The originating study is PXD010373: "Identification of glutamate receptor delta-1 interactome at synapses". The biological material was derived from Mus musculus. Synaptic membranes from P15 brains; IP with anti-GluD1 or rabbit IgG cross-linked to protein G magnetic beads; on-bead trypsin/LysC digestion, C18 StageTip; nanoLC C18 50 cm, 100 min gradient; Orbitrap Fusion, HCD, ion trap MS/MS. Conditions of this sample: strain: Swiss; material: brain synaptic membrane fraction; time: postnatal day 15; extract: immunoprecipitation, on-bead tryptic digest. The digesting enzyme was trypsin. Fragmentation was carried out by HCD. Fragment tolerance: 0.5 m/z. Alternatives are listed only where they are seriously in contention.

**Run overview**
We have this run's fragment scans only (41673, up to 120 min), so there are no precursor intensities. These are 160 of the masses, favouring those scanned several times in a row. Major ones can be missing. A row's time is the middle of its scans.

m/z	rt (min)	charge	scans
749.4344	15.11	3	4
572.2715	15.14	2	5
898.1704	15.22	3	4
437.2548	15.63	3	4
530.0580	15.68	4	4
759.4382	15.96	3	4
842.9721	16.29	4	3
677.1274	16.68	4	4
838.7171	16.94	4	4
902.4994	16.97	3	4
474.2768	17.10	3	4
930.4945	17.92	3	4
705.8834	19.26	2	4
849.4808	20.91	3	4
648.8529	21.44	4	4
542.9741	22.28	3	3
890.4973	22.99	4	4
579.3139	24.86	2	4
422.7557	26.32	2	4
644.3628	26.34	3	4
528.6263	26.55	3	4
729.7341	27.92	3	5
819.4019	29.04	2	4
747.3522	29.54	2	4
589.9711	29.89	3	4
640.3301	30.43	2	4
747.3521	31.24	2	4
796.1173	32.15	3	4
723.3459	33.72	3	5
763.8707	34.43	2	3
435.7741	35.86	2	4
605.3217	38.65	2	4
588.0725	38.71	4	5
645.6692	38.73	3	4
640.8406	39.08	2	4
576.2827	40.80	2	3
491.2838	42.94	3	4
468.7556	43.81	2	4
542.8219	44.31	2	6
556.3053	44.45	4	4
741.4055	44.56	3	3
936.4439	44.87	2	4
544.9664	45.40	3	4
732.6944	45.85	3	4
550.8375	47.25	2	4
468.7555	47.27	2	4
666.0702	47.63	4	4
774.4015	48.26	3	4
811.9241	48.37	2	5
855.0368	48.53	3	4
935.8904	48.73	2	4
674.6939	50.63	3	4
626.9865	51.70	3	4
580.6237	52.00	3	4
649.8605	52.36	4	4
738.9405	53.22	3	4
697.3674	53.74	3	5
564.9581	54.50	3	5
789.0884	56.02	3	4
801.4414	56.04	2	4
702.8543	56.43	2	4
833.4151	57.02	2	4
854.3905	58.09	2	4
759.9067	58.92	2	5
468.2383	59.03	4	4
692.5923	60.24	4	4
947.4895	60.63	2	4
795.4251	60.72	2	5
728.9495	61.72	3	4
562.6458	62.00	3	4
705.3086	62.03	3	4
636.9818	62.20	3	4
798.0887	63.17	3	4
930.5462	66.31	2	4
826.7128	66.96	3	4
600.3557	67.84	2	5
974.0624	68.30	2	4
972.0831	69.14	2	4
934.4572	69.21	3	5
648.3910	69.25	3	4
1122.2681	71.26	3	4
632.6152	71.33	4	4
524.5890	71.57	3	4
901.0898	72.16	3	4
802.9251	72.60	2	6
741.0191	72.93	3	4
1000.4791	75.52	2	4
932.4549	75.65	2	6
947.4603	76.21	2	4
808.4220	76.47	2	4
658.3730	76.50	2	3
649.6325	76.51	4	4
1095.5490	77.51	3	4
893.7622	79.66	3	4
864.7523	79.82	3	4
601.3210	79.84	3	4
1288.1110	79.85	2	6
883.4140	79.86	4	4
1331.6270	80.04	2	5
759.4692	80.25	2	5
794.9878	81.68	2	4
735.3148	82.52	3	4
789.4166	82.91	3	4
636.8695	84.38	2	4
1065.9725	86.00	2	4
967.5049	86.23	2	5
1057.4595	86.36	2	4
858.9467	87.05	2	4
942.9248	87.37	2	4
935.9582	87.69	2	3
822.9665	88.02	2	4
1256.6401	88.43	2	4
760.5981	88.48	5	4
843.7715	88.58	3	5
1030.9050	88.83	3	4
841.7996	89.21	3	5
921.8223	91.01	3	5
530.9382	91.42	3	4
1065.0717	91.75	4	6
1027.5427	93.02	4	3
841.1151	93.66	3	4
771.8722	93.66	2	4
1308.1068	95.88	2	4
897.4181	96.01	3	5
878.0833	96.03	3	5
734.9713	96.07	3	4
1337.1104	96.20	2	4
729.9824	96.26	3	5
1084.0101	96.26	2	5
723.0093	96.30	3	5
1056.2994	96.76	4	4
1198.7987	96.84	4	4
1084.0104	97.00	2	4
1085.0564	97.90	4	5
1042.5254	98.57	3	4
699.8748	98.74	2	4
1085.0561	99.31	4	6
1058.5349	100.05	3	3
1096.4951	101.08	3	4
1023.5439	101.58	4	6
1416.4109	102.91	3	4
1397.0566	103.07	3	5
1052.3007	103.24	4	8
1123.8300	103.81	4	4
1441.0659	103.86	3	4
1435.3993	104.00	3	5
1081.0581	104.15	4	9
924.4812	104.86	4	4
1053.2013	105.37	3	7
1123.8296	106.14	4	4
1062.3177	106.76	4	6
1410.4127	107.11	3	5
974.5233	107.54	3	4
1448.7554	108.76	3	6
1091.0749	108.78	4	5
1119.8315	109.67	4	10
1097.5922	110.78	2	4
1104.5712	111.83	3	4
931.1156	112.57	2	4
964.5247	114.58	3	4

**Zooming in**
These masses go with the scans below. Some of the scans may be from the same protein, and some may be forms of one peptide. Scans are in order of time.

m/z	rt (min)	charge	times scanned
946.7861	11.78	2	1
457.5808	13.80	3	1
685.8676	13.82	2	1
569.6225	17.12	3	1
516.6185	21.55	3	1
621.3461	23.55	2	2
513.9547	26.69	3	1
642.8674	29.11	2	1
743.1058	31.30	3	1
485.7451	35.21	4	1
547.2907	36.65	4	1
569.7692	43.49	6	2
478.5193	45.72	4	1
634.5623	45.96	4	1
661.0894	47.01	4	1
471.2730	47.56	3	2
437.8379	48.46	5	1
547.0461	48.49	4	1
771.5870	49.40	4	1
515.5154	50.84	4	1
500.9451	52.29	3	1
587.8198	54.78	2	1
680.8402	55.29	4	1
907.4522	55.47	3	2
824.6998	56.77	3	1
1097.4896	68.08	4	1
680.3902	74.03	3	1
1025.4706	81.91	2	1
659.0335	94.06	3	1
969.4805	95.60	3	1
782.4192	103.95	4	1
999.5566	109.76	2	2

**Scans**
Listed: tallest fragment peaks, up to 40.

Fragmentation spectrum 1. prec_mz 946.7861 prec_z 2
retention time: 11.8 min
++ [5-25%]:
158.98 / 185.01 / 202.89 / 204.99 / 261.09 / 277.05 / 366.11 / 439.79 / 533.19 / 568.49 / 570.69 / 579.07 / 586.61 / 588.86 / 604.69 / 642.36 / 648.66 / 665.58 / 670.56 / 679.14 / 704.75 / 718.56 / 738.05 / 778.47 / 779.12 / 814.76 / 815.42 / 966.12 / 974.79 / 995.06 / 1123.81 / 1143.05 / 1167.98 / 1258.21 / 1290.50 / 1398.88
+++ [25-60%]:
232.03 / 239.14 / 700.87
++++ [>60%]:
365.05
Possible sequences: not identified

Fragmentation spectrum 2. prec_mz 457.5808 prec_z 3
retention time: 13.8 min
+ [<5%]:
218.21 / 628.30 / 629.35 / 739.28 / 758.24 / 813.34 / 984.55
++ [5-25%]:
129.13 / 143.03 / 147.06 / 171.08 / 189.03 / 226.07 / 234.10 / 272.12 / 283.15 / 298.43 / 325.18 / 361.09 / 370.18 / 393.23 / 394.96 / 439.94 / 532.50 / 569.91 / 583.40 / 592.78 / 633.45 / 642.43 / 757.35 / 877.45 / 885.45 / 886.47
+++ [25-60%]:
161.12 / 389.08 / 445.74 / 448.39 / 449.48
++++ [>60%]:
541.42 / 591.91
Possible sequences: {"STTPVKEKEHSK": "confident"}
Source protein: Splicing regulatory glutamine/lysine-rich protein 1 (Srek1, Q8BZX4)
Peak assignments: 129.13: y1-H2O, 147.06: y1, 161.12: a2, 171.08: b2-H2O, 189.03: b2, 234.10: y2, 272.12: b3-H2O, 370.18: y6-H2O++ or b4-NH3, 389.08: y10-H2O+++, 394.96: y10+++, 532.50: y9-H2O++, 541.42: y9++, 591.91: y10++, 628.30: y5, 633.45: y11-H2O++, 642.43: y11++, 739.28: y6-H2O, 757.35: y6, 758.24: y6 isotope, 885.45: y7, 886.47: y7 isotope, 984.55: y8

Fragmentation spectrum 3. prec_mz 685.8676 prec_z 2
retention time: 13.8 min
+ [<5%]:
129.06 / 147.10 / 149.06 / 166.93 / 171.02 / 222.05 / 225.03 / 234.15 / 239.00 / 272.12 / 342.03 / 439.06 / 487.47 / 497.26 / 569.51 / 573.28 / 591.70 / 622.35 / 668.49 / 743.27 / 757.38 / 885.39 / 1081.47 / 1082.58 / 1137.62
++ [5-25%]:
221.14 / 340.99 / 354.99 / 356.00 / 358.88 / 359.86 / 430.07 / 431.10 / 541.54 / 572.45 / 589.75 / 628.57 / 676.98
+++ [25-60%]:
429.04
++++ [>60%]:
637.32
The same neutral mass as scan 2, in a different charge state and at about the same time. Shared peaks include that scan's y1, y2, y5 and y9++.
Possible sequences: {"STTPVKEKEHSK": "confident"}
Source protein: Splicing regulatory glutamine/lysine-rich protein 1 (Srek1, Q8BZX4)
Peak assignments: 129.06: y1-H2O, 147.10: y1, 171.02: b2-H2O, 234.15: y2, 272.12: b3-H2O, 541.54: y9++, 628.57: y5, 676.98: precursor-H2O++, 743.27: b7, 1081.47: y9, 1137.62: b10

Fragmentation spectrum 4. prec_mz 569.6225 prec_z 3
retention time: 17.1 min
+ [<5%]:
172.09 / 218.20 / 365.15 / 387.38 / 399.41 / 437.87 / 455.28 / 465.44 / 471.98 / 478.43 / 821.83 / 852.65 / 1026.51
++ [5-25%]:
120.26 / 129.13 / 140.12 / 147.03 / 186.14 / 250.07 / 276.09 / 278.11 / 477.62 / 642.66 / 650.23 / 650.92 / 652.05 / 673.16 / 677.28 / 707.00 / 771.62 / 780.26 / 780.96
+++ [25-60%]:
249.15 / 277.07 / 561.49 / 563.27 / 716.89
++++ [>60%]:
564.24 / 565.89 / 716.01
Possible sequences: {"FEMGDNRKPVKEEK": "confident"}
Source protein: Cyclin-dependent kinase 11B (Cdk11b, P24788)
Peak assignments: 129.13: y1-H2O, 147.03: y1, 249.15: a2, 276.09: y2, 277.07: b2, 365.15: y6++, 477.62: y12+++, 564.24: y9++, 650.23: y11++, 677.28: b6-NH3, 707.00: y12-H2O++, 716.01: y12++, 780.26: y13++

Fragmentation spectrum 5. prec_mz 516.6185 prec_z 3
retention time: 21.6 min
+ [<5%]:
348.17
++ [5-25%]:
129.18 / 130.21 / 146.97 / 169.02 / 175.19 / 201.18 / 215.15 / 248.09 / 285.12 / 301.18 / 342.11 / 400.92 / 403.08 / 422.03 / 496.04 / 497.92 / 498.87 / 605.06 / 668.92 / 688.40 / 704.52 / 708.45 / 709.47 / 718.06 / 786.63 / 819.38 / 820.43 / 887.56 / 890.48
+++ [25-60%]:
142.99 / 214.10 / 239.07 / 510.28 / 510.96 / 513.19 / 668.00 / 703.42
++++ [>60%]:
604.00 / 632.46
Possible sequences: {"AAAAGPGAASEHRLLR": "confident"}
Source protein: Arf-GAP with GTPase, ANK repeat and PH domain-containing protein 1 (Agap1, E9Q3K3)
Peak assignments: 142.99: b2, 175.19: y1, 201.18: y3++, 214.10: b3, 285.12: b4, 342.11: b5, 403.08: y11+++, 422.03: y12+++, 496.04: b7 or b12++, 510.96: precursor-H2O+++, 604.00: y11++, 632.46: y12++, 668.00: y13++, 703.42: y14++

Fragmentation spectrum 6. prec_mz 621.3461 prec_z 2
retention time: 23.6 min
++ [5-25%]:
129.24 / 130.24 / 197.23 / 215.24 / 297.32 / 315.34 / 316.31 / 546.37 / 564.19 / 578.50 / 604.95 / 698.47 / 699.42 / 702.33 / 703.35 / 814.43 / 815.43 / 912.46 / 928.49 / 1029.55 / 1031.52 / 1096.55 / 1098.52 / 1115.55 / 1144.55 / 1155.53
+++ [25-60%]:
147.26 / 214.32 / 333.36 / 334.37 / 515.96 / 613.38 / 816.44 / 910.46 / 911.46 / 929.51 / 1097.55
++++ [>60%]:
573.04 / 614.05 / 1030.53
Possible sequences: {"DPTNLQGKLQK": "fairly confident"}
Source protein: Spectrin alpha chain, non-erythrocytic 1 (Sptan1, P16546)
Peak assignments: 515.96: y4, 573.04: y5, 814.43: y7, 928.49: y8, 1029.55: y9

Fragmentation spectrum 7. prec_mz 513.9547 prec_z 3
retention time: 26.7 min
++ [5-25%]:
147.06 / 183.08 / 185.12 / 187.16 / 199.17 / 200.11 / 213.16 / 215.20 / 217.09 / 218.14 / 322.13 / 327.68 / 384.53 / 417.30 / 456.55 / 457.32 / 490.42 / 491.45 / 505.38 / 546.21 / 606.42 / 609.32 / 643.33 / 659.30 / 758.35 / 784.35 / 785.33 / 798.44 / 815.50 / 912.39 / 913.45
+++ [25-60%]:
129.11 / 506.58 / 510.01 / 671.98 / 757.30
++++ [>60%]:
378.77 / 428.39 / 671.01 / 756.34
Possible sequences: {"AKENDLLPLEKNR": "confident"}
Source protein: Splicing factor, suppressor of white-apricot homolog (Sfswap, Q3USH5)
Peak assignments: 183.08: b2-NH3, 378.77: y6++, 417.30: y3, 490.42: y12+++, 546.21: y4, 606.42: y10++, 659.30: y5, 671.01: y11++, 756.34: y6, 757.30: y6 isotope, 784.35: b7, 785.33: b7 isotope

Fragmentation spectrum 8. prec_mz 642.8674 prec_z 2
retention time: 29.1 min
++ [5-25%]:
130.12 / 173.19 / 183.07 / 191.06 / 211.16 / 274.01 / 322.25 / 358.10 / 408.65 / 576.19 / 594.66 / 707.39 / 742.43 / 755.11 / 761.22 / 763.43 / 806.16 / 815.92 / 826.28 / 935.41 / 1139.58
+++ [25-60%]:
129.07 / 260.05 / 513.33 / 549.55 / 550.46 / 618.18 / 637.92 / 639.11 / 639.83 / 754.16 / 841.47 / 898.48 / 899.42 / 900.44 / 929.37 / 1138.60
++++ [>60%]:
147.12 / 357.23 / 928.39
Possible sequences: {"ADSIGSGRAIPIK": "confident"}
Source protein: Arf-GAP with GTPase, ANK repeat and PH domain-containing protein 1 (Agap1, E9Q3K3)
Peak assignments: 129.07: y1-H2O, 147.12: y1, 260.05: y2, 274.01: b3, 357.23: y3, 358.10: y3 isotope, 513.33: b11++ or b6-H2O, 841.47: y8, 898.48: y9, 899.42: y9 isotope, 928.39: b10, 929.37: b10 isotope, 1138.60: b12, 1139.58: b12 isotope

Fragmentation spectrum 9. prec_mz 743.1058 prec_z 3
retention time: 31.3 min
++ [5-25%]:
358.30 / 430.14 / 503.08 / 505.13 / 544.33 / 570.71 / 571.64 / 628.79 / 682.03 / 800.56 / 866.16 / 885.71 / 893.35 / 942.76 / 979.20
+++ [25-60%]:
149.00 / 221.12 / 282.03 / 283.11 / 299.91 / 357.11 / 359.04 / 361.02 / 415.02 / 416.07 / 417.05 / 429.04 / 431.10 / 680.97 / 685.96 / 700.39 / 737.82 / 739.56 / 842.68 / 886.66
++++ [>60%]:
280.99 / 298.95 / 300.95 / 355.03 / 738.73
Possible sequences: {"ANGTTVHVGIHPSKVVITRLK": "fairly confident"}
Source protein: Large ribosomal subunit protein uL24 (Rpl26, P61255)
Peak assignments: 415.02: y7++, 416.07: y3, 544.33: b6 or b11++, 570.71: y10++, 628.79: y17+++, 700.39: b14++, 842.68: y15++, 942.76: y17++

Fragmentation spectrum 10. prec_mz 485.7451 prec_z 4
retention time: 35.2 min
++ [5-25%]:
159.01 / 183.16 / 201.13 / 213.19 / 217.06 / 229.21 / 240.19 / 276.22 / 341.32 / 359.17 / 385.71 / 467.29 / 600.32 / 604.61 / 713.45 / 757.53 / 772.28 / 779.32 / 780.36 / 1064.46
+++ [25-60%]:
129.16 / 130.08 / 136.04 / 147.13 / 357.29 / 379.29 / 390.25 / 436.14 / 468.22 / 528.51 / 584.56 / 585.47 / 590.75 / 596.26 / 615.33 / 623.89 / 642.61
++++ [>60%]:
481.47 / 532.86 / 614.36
Possible sequences: {"SDRHFYEEYVEKPLK": "confident"}
Source protein: Bromodomain-containing protein 7 (Brd7, O88665)
Peak assignments: 129.16: y1-H2O, 136.04: Y immonium, 147.13: y1, 357.29: y3, 359.17: b3, 379.29: y9+++, 467.29: y4-H2O, 468.22: b7++, 481.47: precursor-H2O++++, 532.86: b8++, 614.36: y5, 615.33: y5 isotope, 713.45: y6, 1064.46: b8

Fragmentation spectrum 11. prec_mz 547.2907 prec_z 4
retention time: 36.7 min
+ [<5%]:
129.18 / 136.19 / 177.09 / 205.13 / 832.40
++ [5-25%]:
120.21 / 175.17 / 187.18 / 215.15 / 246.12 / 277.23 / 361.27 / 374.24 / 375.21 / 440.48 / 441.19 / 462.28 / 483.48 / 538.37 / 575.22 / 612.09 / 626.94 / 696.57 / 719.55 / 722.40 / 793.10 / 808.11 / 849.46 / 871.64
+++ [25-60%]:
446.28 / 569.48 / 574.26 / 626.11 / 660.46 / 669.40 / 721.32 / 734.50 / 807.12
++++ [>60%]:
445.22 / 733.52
Possible sequences: {"VDVRPATRQNLSQFEAQAR": "confident"}
Source protein: Cleavage and polyadenylation specificity factor subunit 7 (Cpsf7, Q8BTV2)
Peak assignments: 120.21: F immonium, 175.17: y1, 215.15: b2, 246.12: y2, 361.27: y6++ or b7-H2O++, 374.24: y3, 375.21: y3 isotope, 445.22: y4, 538.37: b14+++, 569.48: b10++, 574.26: y5, 575.22: y5 isotope, 626.11: b11++, 660.46: b12-H2O++, 669.40: b12++, 696.57: y18+++, 721.32: y6, 722.40: y6 isotope, 733.52: b13++, 807.12: b14++, 832.40: y7-NH3, 849.46: y7, 871.64: b15++

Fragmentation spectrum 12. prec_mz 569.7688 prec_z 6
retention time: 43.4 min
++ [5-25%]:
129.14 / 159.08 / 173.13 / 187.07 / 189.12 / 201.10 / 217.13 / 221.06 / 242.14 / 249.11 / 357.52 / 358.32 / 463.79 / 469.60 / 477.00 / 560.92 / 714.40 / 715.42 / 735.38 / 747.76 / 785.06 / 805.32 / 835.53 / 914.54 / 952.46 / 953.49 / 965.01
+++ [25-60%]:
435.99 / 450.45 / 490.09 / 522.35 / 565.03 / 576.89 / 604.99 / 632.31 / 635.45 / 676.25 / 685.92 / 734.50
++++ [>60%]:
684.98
Possible sequences: {"ASTPYNHHGSRDSGPPPSTVSEAEFEEIMKR": "fairly confident"}
Source protein: Cleavage and polyadenylation specificity factor subunit 7 (Cpsf7, Q8BTV2)
Peak assignments: 159.08: b2, 242.14: b3-H2O, 477.00: y7++, 522.35: b15+++, 576.89: y9++, 604.99: b11++, 676.25: y5, 684.98: y11++, 734.50: b14++ or y12++, 785.06: y13++, 805.32: y6, 914.54: b18-H2O++, 952.46: y7, 953.49: y7 isotope, 965.01: b19-H2O++ or y17-H2O++

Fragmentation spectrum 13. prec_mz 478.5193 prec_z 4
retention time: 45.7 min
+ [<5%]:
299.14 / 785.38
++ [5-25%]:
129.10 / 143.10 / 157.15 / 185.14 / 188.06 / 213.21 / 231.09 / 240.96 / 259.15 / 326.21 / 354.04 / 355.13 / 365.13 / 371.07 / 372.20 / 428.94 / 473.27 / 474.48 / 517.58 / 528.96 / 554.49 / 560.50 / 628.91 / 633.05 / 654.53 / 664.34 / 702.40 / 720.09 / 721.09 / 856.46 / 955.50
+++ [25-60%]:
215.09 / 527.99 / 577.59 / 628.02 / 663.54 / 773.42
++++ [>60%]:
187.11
Possible sequences: {"DVEEIATVVVAKPRQEK": "confident"}
Source protein: Protein LLP homolog (Llph, Q9D945)
Peak assignments: 129.10: y1-H2O, 187.11: a2, 215.09: b2, 259.15: y2-NH3, 326.21: b3-H2O, 428.94: y7++, 473.27: b4, 527.99: y9++, 560.50: y4, 577.59: y10++, 628.02: y11++ or b12++, 654.53: y12-H2O++, 663.54: y12++, 720.09: y13++, 785.38: y6, 856.46: y7, 955.50: y8

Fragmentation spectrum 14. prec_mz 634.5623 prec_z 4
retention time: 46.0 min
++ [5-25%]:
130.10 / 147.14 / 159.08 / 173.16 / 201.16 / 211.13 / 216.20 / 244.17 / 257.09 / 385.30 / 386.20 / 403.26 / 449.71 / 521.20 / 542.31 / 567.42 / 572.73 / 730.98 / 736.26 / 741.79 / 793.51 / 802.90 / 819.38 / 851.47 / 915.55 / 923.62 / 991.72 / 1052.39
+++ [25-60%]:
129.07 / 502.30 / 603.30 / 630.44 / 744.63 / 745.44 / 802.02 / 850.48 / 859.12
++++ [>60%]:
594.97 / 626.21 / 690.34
Possible sequences: {"KAINDLDRDFWNNNESTVQQK": "confident"}
Source protein: Synaptotagmin-7 (Syt7, A0A498WGM0)
Peak assignments: 129.07: y1-H2O, 147.14: y1, 159.08: W immonium, 257.09: y2-H2O, 385.30: y3-H2O, 386.20: y3-NH3 or b7++, 403.26: y3, 502.30: y4, 521.20: b9++, 542.31: b5, 594.97: b10++, 603.30: y5, 630.44: precursor-H2O++++, 690.34: y6, 741.79: y18+++, 744.63: b12++, 802.02: b13++, 819.38: y7, 859.12: b14++, 923.62: b15++

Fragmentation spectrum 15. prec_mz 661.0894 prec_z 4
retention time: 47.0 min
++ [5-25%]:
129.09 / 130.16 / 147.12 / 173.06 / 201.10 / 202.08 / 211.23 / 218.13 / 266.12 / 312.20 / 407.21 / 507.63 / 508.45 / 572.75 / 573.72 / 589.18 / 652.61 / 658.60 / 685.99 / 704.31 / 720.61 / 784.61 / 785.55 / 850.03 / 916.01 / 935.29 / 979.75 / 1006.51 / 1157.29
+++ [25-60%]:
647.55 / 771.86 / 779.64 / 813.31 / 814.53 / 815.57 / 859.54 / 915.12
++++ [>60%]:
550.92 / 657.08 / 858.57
Possible sequences: {"HQAFEAELSANQSRIDALEKAGQK": "confident"}
Source protein: Spectrin alpha chain, non-erythrocytic 1 (Sptan1, P16546)
Peak assignments: 129.09: y1-H2O, 147.12: y1, 266.12: b2, 407.21: b7++, 507.63: b9++, 572.75: y16+++, 658.60: y12++, 779.64: y14++, 785.55: b14++, 813.31: b7, 858.57: y16++, 915.12: y17++, 935.29: b17++, 979.75: y18++

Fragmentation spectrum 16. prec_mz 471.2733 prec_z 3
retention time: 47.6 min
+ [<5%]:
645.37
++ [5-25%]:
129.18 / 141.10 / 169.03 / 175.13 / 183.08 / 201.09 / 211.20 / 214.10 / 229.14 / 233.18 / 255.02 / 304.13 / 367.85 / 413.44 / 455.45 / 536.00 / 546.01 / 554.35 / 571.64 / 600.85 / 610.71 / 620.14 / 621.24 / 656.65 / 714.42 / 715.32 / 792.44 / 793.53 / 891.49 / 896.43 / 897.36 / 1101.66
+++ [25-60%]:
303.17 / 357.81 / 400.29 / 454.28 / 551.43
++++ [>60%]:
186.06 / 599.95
Possible sequences: {"NVPPIVFVQDKR": "confident"}
Source protein: Putative ribosome-binding factor A, mitochondrial (Rbfa, Q6P3B9)
Peak assignments: 175.13: y1, 186.06: a2, 214.10: b2, 303.17: y2, 367.85: y9+++, 400.29: y10+++ or y3-H2O, 551.43: y9++, 599.95: y10++, 620.14: b6, 645.37: y5, 792.44: y6, 793.53: y6 isotope, 891.49: y7, 1101.66: y9

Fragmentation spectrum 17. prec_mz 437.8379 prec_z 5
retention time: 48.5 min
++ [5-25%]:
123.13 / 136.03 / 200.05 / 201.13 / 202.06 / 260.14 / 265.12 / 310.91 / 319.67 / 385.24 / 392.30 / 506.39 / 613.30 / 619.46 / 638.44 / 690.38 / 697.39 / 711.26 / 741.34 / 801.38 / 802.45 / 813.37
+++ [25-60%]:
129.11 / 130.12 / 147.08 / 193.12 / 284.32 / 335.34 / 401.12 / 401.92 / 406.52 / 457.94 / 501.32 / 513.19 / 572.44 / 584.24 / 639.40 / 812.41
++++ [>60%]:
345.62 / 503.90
Possible sequences: {"AQRIDLDTEDNIYHLKIK": "confident"}
Source protein: Oxysterol-binding protein (Osbpl7, A2A716)
Peak assignments: 129.11: y1-H2O, 136.03: Y immonium, 147.08: y1, 200.05: b2, 260.14: y2, 319.67: y5++, 501.32: y4, 513.19: b9-NH3++ or b9-H2O++, 572.44: y9++, 584.24: b5, 638.44: y5, 697.39: b6, 801.38: y6 or y13++, 812.41: b7, 813.37: b7 isotope

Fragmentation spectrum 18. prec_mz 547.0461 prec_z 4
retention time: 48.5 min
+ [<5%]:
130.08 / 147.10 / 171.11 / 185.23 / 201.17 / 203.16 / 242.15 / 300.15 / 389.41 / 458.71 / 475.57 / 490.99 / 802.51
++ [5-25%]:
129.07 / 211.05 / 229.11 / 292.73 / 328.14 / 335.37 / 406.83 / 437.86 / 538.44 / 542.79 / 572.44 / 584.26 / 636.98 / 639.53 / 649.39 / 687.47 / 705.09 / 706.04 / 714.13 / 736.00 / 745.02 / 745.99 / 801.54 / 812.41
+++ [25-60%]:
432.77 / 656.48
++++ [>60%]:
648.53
Same neutral mass as scan 17, in a different charge state and at about the same time. Shared peaks include that scan's b5, b7, y1 and y9++.
Possible sequences: {"AQRIDLDTEDNIYHLKIK": "confident"}
Source protein: Oxysterol-binding protein (Osbpl7, A2A716)
Peak assignments: 129.07: y1-H2O, 147.10: y1, 242.15: y2-H2O, 292.73: b5++, 328.14: a3, 406.83: b7++, 542.79: precursor-H2O++++, 572.44: y9++, 584.26: b5, 687.47: y11++, 736.00: y12-H2O++, 745.02: y12++, 812.41: b7

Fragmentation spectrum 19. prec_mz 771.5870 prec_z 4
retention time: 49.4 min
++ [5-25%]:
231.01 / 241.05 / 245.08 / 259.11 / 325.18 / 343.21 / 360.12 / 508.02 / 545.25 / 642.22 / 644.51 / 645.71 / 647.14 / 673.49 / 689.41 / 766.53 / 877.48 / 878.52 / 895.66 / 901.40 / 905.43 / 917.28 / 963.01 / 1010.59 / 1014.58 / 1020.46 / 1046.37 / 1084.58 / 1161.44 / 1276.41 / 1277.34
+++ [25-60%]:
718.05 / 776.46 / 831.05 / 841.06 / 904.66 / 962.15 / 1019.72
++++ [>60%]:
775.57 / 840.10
Possible sequences: {"SGPTSDNEEEDDEEDGSYLHPSLFASKK": "fairly confident"}
Source protein: Splicing factor, suppressor of white-apricot homolog (Sfswap, Q3USH5)
Peak assignments: 325.18: b4-H2O, 343.21: b4, 508.02: y9++, 545.25: b6, 642.22: b7-NH3, 689.41: y12++, 718.05: y13++, 775.57: y14++, 831.05: y15-H2O++, 840.10: y15++, 877.48: y8, 878.52: y8 isotope, 895.66: y16-H2O++, 904.66: y16++, 917.28: b9, 962.15: y17++, 1010.59: y18-H2O++, 1014.58: y9, 1019.72: y18++, 1046.37: b10, 1161.44: b11, 1276.41: b12, 1277.34: b12 isotope

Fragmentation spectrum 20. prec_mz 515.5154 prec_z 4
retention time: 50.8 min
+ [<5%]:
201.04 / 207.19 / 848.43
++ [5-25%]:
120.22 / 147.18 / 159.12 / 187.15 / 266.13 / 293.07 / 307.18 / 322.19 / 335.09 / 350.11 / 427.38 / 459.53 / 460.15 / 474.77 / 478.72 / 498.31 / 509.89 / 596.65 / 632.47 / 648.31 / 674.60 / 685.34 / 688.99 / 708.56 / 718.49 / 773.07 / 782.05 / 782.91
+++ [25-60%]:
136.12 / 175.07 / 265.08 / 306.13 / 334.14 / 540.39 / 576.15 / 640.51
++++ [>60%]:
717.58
Possible sequences: {"FWYEGPSLGSHLTPRPSK": "confident"}
Source protein: Putative ribosome-binding factor A, mitochondrial (Rbfa, Q6P3B9)
Peak assignments: 120.22: F immonium, 136.12: Y immonium, 147.18: y1, 159.12: W immonium, 306.13: a2, 334.14: b2, 427.38: y12+++, 478.72: y14+++, 540.39: y10++, 576.15: y16+++, 596.65: y11++, 640.51: y12++, 685.34: y6, 688.99: y13++, 708.56: y14-H2O++, 717.58: y14++, 773.07: y15-H2O++, 782.05: y15++

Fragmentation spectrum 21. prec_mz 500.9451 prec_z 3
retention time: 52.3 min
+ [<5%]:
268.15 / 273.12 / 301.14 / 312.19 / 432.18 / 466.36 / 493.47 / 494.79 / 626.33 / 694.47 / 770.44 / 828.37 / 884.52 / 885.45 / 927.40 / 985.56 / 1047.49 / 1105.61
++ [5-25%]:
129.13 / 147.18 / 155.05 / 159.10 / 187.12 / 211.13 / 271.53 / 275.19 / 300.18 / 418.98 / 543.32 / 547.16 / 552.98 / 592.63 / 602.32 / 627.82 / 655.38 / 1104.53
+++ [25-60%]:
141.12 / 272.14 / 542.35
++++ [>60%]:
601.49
Possible sequences: {"IWPGYNDLPAVKK": "confident"}
Source protein: Cyclin-dependent kinase 11B (Cdk11b, P24788)
Peak assignments: 129.13: y1-H2O, 147.18: y1, 159.10: W immonium, 272.14: a2, 275.19: y2, 300.18: b2, 542.35: y5, 543.32: y5 isotope, 552.98: y10++, 601.49: y11++, 655.38: y6, 694.47: y12++, 770.44: y7, 828.37: b7-H2O, 884.52: y8, 1047.49: y9, 1104.53: y10, 1105.61: y10 isotope

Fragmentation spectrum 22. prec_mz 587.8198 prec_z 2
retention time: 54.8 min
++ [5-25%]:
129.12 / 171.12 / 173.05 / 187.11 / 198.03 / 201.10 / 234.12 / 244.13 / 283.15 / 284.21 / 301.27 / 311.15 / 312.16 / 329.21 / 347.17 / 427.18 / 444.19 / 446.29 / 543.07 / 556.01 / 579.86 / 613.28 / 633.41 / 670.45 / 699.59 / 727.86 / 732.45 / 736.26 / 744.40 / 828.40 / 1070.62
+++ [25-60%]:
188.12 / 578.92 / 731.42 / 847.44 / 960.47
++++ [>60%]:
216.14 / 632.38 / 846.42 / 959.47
Possible sequences: {"NTLDVGEVLSK": "confident"}
Source protein: Arf-GAP with GTPase, ANK repeat and PH domain-containing protein 1 (Agap1, E9Q3K3)
Peak assignments: 129.12: y1-H2O, 188.12: a2, 198.03: b2-H2O, 216.14: b2, 234.12: y2, 301.27: a3, 311.15: b3-H2O, 329.21: b3, 347.17: y3, 427.18: b4-NH3, 444.19: b4, 446.29: y4, 578.92: precursor-H2O++, 632.38: y6, 633.41: y6 isotope, 731.42: y7, 732.45: y7 isotope, 828.40: b8, 846.42: y8, 847.44: y8 isotope, 959.47: y9, 960.47: y9 isotope

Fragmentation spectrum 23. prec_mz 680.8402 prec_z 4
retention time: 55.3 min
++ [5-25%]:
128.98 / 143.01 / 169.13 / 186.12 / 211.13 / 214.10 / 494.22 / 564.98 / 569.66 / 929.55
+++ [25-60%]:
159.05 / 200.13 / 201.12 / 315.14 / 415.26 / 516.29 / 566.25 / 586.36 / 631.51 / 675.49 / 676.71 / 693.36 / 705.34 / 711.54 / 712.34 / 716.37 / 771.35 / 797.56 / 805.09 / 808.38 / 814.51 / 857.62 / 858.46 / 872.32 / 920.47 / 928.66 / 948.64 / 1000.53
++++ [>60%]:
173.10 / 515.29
Possible sequences: {"AAATPEPAVAQPDSTALEGATGQAPPSSK": "fairly confident"}
Source protein: CaM kinase-like vesicle-associated protein (Camkv, Q3UHL1)
Peak assignments: 128.98: y1-H2O, 143.01: b2, 186.12: a3, 214.10: b3, 315.14: b4, 515.29: y5, 516.29: y5 isotope, 586.36: y6, 771.35: y8, 808.38: b9, 857.62: y18++, 872.32: y9, 1000.53: y11

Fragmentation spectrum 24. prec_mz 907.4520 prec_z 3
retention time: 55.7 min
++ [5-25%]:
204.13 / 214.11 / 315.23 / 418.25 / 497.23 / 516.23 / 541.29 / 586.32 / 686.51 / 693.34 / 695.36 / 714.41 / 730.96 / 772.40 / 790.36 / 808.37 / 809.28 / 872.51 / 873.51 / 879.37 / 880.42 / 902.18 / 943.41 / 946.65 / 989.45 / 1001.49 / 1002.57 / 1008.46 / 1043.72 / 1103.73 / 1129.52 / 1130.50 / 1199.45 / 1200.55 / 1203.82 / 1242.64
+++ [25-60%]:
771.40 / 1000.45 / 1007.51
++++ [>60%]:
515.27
The same neutral mass as scan 23, in a different charge state and at about the same time. Shared peaks include that scan's b3, b4, b9, y5, y6, y8, y9 and y11.
Possible sequences: {"AAATPEPAVAQPDSTALEGATGQAPPSSK": "confident"}
Source protein: CaM kinase-like vesicle-associated protein (Camkv, Q3UHL1)
Peak assignments: 214.11: b3, 315.23: b4, 418.25: y4, 497.23: y5-H2O, 515.27: y5, 516.23: y5 isotope, 541.29: b6, 586.32: y6, 695.36: b15-H2O++, 714.41: y7, 730.96: b16-H2O++, 771.40: y8, 772.40: y8 isotope, 790.36: b9-H2O, 808.37: b9, 809.28: b9 isotope, 872.51: y9, 873.51: y9 isotope, 879.37: b10, 943.41: y10, 989.45: b11-H2O, 1000.45: y11, 1001.49: y11 isotope, 1007.51: b11, 1008.46: b11 isotope, 1103.73: b24++, 1129.52: y12, 1130.50: y12 isotope, 1203.82: y25++, 1242.64: y13

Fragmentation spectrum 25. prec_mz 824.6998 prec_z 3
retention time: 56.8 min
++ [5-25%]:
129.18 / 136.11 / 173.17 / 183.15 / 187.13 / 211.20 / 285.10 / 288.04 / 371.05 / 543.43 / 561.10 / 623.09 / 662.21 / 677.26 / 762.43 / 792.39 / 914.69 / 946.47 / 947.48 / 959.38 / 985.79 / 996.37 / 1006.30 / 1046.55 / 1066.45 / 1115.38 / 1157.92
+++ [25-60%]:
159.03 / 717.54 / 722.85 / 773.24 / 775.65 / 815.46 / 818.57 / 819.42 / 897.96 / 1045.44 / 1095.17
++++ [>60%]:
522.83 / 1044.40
Possible sequences: {"SAEPADLMGSPTAEAPSSPDGEEAR": "fairly confident"}
Source protein: Arf-GAP with GTPase, ANK repeat and PH domain-containing protein 1 (Agap1, E9Q3K3)
Peak assignments: 159.03: b2, 288.04: b3, 522.83: y10++, 561.10: y5, 623.09: y12++, 773.24: y7, 815.46: b8, 818.57: precursor-H2O+++, 959.38: b10, 1044.40: y10, 1045.44: y10 isotope, 1115.38: y11, 1157.92: y23++

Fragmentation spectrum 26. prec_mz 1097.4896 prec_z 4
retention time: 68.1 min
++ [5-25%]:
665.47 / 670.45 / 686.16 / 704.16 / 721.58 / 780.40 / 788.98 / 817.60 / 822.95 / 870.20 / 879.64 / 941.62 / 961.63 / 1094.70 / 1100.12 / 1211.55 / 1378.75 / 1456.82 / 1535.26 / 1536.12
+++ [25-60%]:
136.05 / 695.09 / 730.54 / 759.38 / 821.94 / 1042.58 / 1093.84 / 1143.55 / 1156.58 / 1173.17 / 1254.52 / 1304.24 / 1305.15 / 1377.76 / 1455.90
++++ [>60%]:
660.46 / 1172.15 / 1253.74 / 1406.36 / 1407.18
Possible sequences: {"RLSEALAEDGNYSAVGFTYGSDYYDPSEPTEEEEPSKQR": "confident"}
Source protein: Splicing factor, suppressor of white-apricot homolog (Sfswap, Q3USH5)
Peak assignments: 136.05: Y immonium, 660.46: b12++, 665.47: y11++, 670.45: b6, 695.09: b13-H2O++, 704.16: b13++, 788.98: b15++, 817.60: b16++, 821.94: y14++, 879.64: y15++, 941.62: b18++, 1042.58: b10, 1100.12: y18++, 1143.55: y19++, 1156.58: b11, 1172.15: y20++, 1253.74: y21++, 1304.24: y22++, 1377.76: y23++, 1406.36: y24++, 1455.90: y25++

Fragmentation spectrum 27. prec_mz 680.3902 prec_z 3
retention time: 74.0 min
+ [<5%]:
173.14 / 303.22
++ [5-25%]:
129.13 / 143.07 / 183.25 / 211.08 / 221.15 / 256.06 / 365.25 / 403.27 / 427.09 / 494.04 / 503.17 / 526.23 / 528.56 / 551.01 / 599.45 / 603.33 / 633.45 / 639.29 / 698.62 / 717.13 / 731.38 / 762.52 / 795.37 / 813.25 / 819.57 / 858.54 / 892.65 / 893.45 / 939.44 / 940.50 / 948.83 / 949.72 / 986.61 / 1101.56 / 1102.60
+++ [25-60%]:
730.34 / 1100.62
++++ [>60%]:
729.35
Possible sequences: {"AALFLQTLKNPLPEAEVGK": "confident"}
Source protein: Splicing factor, suppressor of white-apricot homolog (Sfswap, Q3USH5)
Peak assignments: 143.07: b2, 256.06: b3, 303.22: y3, 365.25: y7++, 403.27: b4, 494.04: b9++, 503.17: y5, 551.01: b10++, 599.45: b11++, 639.29: y12-NH3++ or y12-H2O++, 698.62: y13++, 729.35: y7, 730.34: y7 isotope, 762.52: y14++, 795.37: b15-H2O++, 858.54: b8, 892.65: y16++, 939.44: y9, 940.50: y9 isotope, 986.61: b9, 1100.62: b10, 1101.56: b10 isotope

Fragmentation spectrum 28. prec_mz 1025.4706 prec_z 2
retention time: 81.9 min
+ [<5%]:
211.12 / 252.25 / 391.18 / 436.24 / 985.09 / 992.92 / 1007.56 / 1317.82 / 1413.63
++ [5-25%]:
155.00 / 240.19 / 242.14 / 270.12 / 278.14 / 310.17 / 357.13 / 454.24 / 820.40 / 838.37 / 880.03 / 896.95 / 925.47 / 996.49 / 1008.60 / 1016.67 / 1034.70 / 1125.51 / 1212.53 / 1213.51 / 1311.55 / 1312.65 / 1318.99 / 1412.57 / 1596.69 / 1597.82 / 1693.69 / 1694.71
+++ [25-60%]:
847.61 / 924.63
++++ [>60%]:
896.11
Possible sequences: {"DSGPPPSTVSEAEFEEIMK": "confident"}
Source protein: Cleavage and polyadenylation specificity factor subunit 7 (Cpsf7, Q8BTV2)
Peak assignments: 242.14: b3-H2O, 278.14: y2, 357.13: b4, 391.18: y3, 436.24: b5-H2O, 454.24: b5, 820.40: b9-H2O, 838.37: b9, 847.61: y15++, 896.11: y16++, 924.63: y17++, 996.49: y8, 1016.67: precursor-H2O++, 1212.53: y10, 1213.51: y10 isotope, 1311.55: y11, 1312.65: y11 isotope, 1412.57: y12, 1413.63: y12 isotope, 1596.69: y14, 1597.82: y14 isotope, 1693.69: y15, 1694.71: y15 isotope

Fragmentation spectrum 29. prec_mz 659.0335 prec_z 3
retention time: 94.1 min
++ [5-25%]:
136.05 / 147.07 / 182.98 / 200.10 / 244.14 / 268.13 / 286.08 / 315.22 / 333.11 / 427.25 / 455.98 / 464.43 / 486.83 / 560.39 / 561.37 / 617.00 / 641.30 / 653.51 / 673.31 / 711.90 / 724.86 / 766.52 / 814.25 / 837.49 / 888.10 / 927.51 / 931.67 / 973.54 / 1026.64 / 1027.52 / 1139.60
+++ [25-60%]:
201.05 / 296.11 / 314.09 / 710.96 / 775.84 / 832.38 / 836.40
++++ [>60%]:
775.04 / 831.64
Possible sequences: {"[+42.0106]-ASLLQSERVLYLVQGEK": "confident"}
Source protein: Dynactin subunit 4 (Dctn4, Q8CBY8)
Peak assignments: 136.05: Y immonium, 147.07: y1, 182.98: b2-H2O, 201.05: b2, 286.08: a3, 296.11: b3-H2O, 314.09: b3, 333.11: y3, 427.25: b4, 464.43: b8++, 560.39: y5, 561.37: y5 isotope, 673.31: y6, 710.96: y12++, 775.04: y13++, 831.64: y14++, 836.40: y7, 837.49: y7 isotope, 888.10: y15++, 927.51: b8, 931.67: y16++, 1026.64: b9, 1027.52: b9 isotope, 1139.60: b10

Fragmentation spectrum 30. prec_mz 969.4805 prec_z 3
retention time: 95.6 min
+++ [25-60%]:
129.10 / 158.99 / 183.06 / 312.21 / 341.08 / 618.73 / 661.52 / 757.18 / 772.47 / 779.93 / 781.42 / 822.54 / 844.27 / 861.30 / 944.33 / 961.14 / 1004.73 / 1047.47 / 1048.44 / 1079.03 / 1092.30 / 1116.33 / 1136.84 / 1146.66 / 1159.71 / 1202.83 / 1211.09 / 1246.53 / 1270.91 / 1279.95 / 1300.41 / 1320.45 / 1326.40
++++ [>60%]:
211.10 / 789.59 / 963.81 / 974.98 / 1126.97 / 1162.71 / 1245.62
Possible sequences: {"ASEKDSGSVMQDLLTVTQNLEVSETPK": "fairly confident"}
Source protein: Melanoma-associated antigen D1 (Maged2, Q9ER67)
Peak assignments: 129.10: y1-H2O, 158.99: b2, 779.93: y14++, 789.59: y7, 861.30: b9, 963.81: precursor-H2O+++, 1245.62: y11, 1246.53: y11 isotope

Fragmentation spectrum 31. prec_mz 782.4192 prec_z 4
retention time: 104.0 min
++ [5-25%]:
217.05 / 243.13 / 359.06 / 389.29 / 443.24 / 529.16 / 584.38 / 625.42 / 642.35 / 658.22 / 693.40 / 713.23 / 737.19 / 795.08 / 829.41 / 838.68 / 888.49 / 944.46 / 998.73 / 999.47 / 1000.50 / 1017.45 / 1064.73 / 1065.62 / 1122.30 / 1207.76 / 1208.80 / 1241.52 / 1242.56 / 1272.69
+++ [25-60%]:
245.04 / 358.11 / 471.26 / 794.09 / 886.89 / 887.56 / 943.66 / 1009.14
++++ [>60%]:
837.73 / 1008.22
Possible sequences: {"DELILEGNDIELVSNSAALIQQATTVKNK": "confident"}
Source protein: Large ribosomal subunit protein uL6 (Rpl9, P51410)
Peak assignments: 217.05: a2, 243.13: y2-H2O, 245.04: b2, 358.11: b3, 359.06: b3 isotope, 389.29: y3, 443.24: a4, 471.26: b4, 584.38: b5, 693.40: y13++, 713.23: b6, 737.19: y14++, 794.09: y15++, 837.73: y16++, 886.89: y17++, 943.66: y18++, 999.47: b9, 1008.22: y19++, 1017.45: y9, 1064.73: y20++, 1122.30: y21++, 1207.76: y23++, 1241.52: b11, 1242.56: b11 isotope

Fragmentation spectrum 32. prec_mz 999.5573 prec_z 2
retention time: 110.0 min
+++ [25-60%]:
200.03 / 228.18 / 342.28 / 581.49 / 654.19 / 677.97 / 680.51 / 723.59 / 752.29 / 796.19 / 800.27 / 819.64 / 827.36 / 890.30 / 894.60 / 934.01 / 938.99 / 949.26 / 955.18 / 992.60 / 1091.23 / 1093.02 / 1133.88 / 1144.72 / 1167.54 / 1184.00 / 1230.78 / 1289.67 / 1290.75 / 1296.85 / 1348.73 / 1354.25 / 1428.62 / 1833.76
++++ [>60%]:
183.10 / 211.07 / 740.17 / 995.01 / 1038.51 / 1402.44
Possible sequences: not identified

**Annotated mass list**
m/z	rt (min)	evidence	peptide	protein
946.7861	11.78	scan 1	unknown	-
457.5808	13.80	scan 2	STTPVKEKEHSK	Srek1
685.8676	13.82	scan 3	STTPVKEKEHSK	Srek1
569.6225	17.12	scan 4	FEMGDNRKPVKEEK	Cdk11b
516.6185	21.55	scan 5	AAAAGPGAASEHRLLR	Agap1
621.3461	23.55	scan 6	DPTNLQGKLQK	Sptan1
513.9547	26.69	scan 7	AKENDLLPLEKNR	Sfswap
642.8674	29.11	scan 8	ADSIGSGRAIPIK	Agap1
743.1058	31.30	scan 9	ANGTTVHVGIHPSKVVITRLK	Rpl26
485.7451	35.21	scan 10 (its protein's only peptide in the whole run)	SDRHFYEEYVEKPLK	Brd7 (rests on one peptide)
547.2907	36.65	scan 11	VDVRPATRQNLSQFEAQAR	Cpsf7
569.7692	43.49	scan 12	ASTPYNHHGSRDSGPPPSTVSEAEFEEIMKR	Cpsf7
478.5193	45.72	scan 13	DVEEIATVVVAKPRQEK	Llph
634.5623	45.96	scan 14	KAINDLDRDFWNNNESTVQQK	Syt7
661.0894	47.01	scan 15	HQAFEAELSANQSRIDALEKAGQK	Sptan1
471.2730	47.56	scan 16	NVPPIVFVQDKR	Rbfa
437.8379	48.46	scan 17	AQRIDLDTEDNIYHLKIK	Osbpl7
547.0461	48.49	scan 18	AQRIDLDTEDNIYHLKIK	Osbpl7
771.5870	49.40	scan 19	SGPTSDNEEEDDEEDGSYLHPSLFASKK	Sfswap
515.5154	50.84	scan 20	FWYEGPSLGSHLTPRPSK	Rbfa
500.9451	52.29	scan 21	IWPGYNDLPAVKK	Cdk11b
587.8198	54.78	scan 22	NTLDVGEVLSK	Agap1
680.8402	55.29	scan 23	AAATPEPAVAQPDSTALEGATGQAPPSSK	Camkv
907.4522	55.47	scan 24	AAATPEPAVAQPDSTALEGATGQAPPSSK	Camkv
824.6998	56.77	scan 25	SAEPADLMGSPTAEAPSSPDGEEAR	Agap1
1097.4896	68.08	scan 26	RLSEALAEDGNYSAVGFTYGSDYYDPSEPTEEEEPSKQR	Sfswap
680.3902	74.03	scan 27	AALFLQTLKNPLPEAEVGK	Sfswap
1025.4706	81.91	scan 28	DSGPPPSTVSEAEFEEIMK	Cpsf7
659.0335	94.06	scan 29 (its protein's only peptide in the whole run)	[+42.0106]-ASLLQSERVLYLVQGEK	Dctn4 (rests on one peptide)
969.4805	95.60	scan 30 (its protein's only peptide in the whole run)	ASEKDSGSVMQDLLTVTQNLEVSETPK	Maged2 (rests on one peptide)
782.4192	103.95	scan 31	DELILEGNDIELVSNSAALIQQATTVKNK	Rpl9
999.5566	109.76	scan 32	unknown	-

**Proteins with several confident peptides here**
- Scans 4 and 21: 2 peptides of Cyclin-dependent kinase 11B (Cdk11b, P24788). These scans cover residues 243-256 and 650-662 of its 784 residues.
- Scans 5, 8, 22 and 25: 4 peptides of Arf-GAP with GTPase, ANK repeat and PH domain-containing protein 1 (Agap1, E9Q3K3). These scans cover residues 107-131, 195-205, 238-253 and 589-601 of its 1056 residues.
- Scans 6 and 15: 2 peptides of Spectrin alpha chain, non-erythrocytic 1 (Sptan1, P16546). These scans cover residues 74-84 and 614-637 of its 2472 residues.
- Scans 7, 19, 26 and 27: 4 peptides of Splicing factor, suppressor of white-apricot homolog (Sfswap, Q3USH5). These scans cover residues 135-173, 279-306, 582-594 and 684-702 of its 945 residues.
- Scans 11, 12 and 28: 3 peptides of Cleavage and polyadenylation specificity factor subunit 7 (Cpsf7, Q8BTV2). These scans cover residues 155-173 and 313-343 of its 471 residues.
- Scans 16 and 20: 2 peptides of Putative ribosome-binding factor A, mitochondrial (Rbfa, Q6P3B9). These scans cover residues 58-75 and 177-188 of its 350 residues.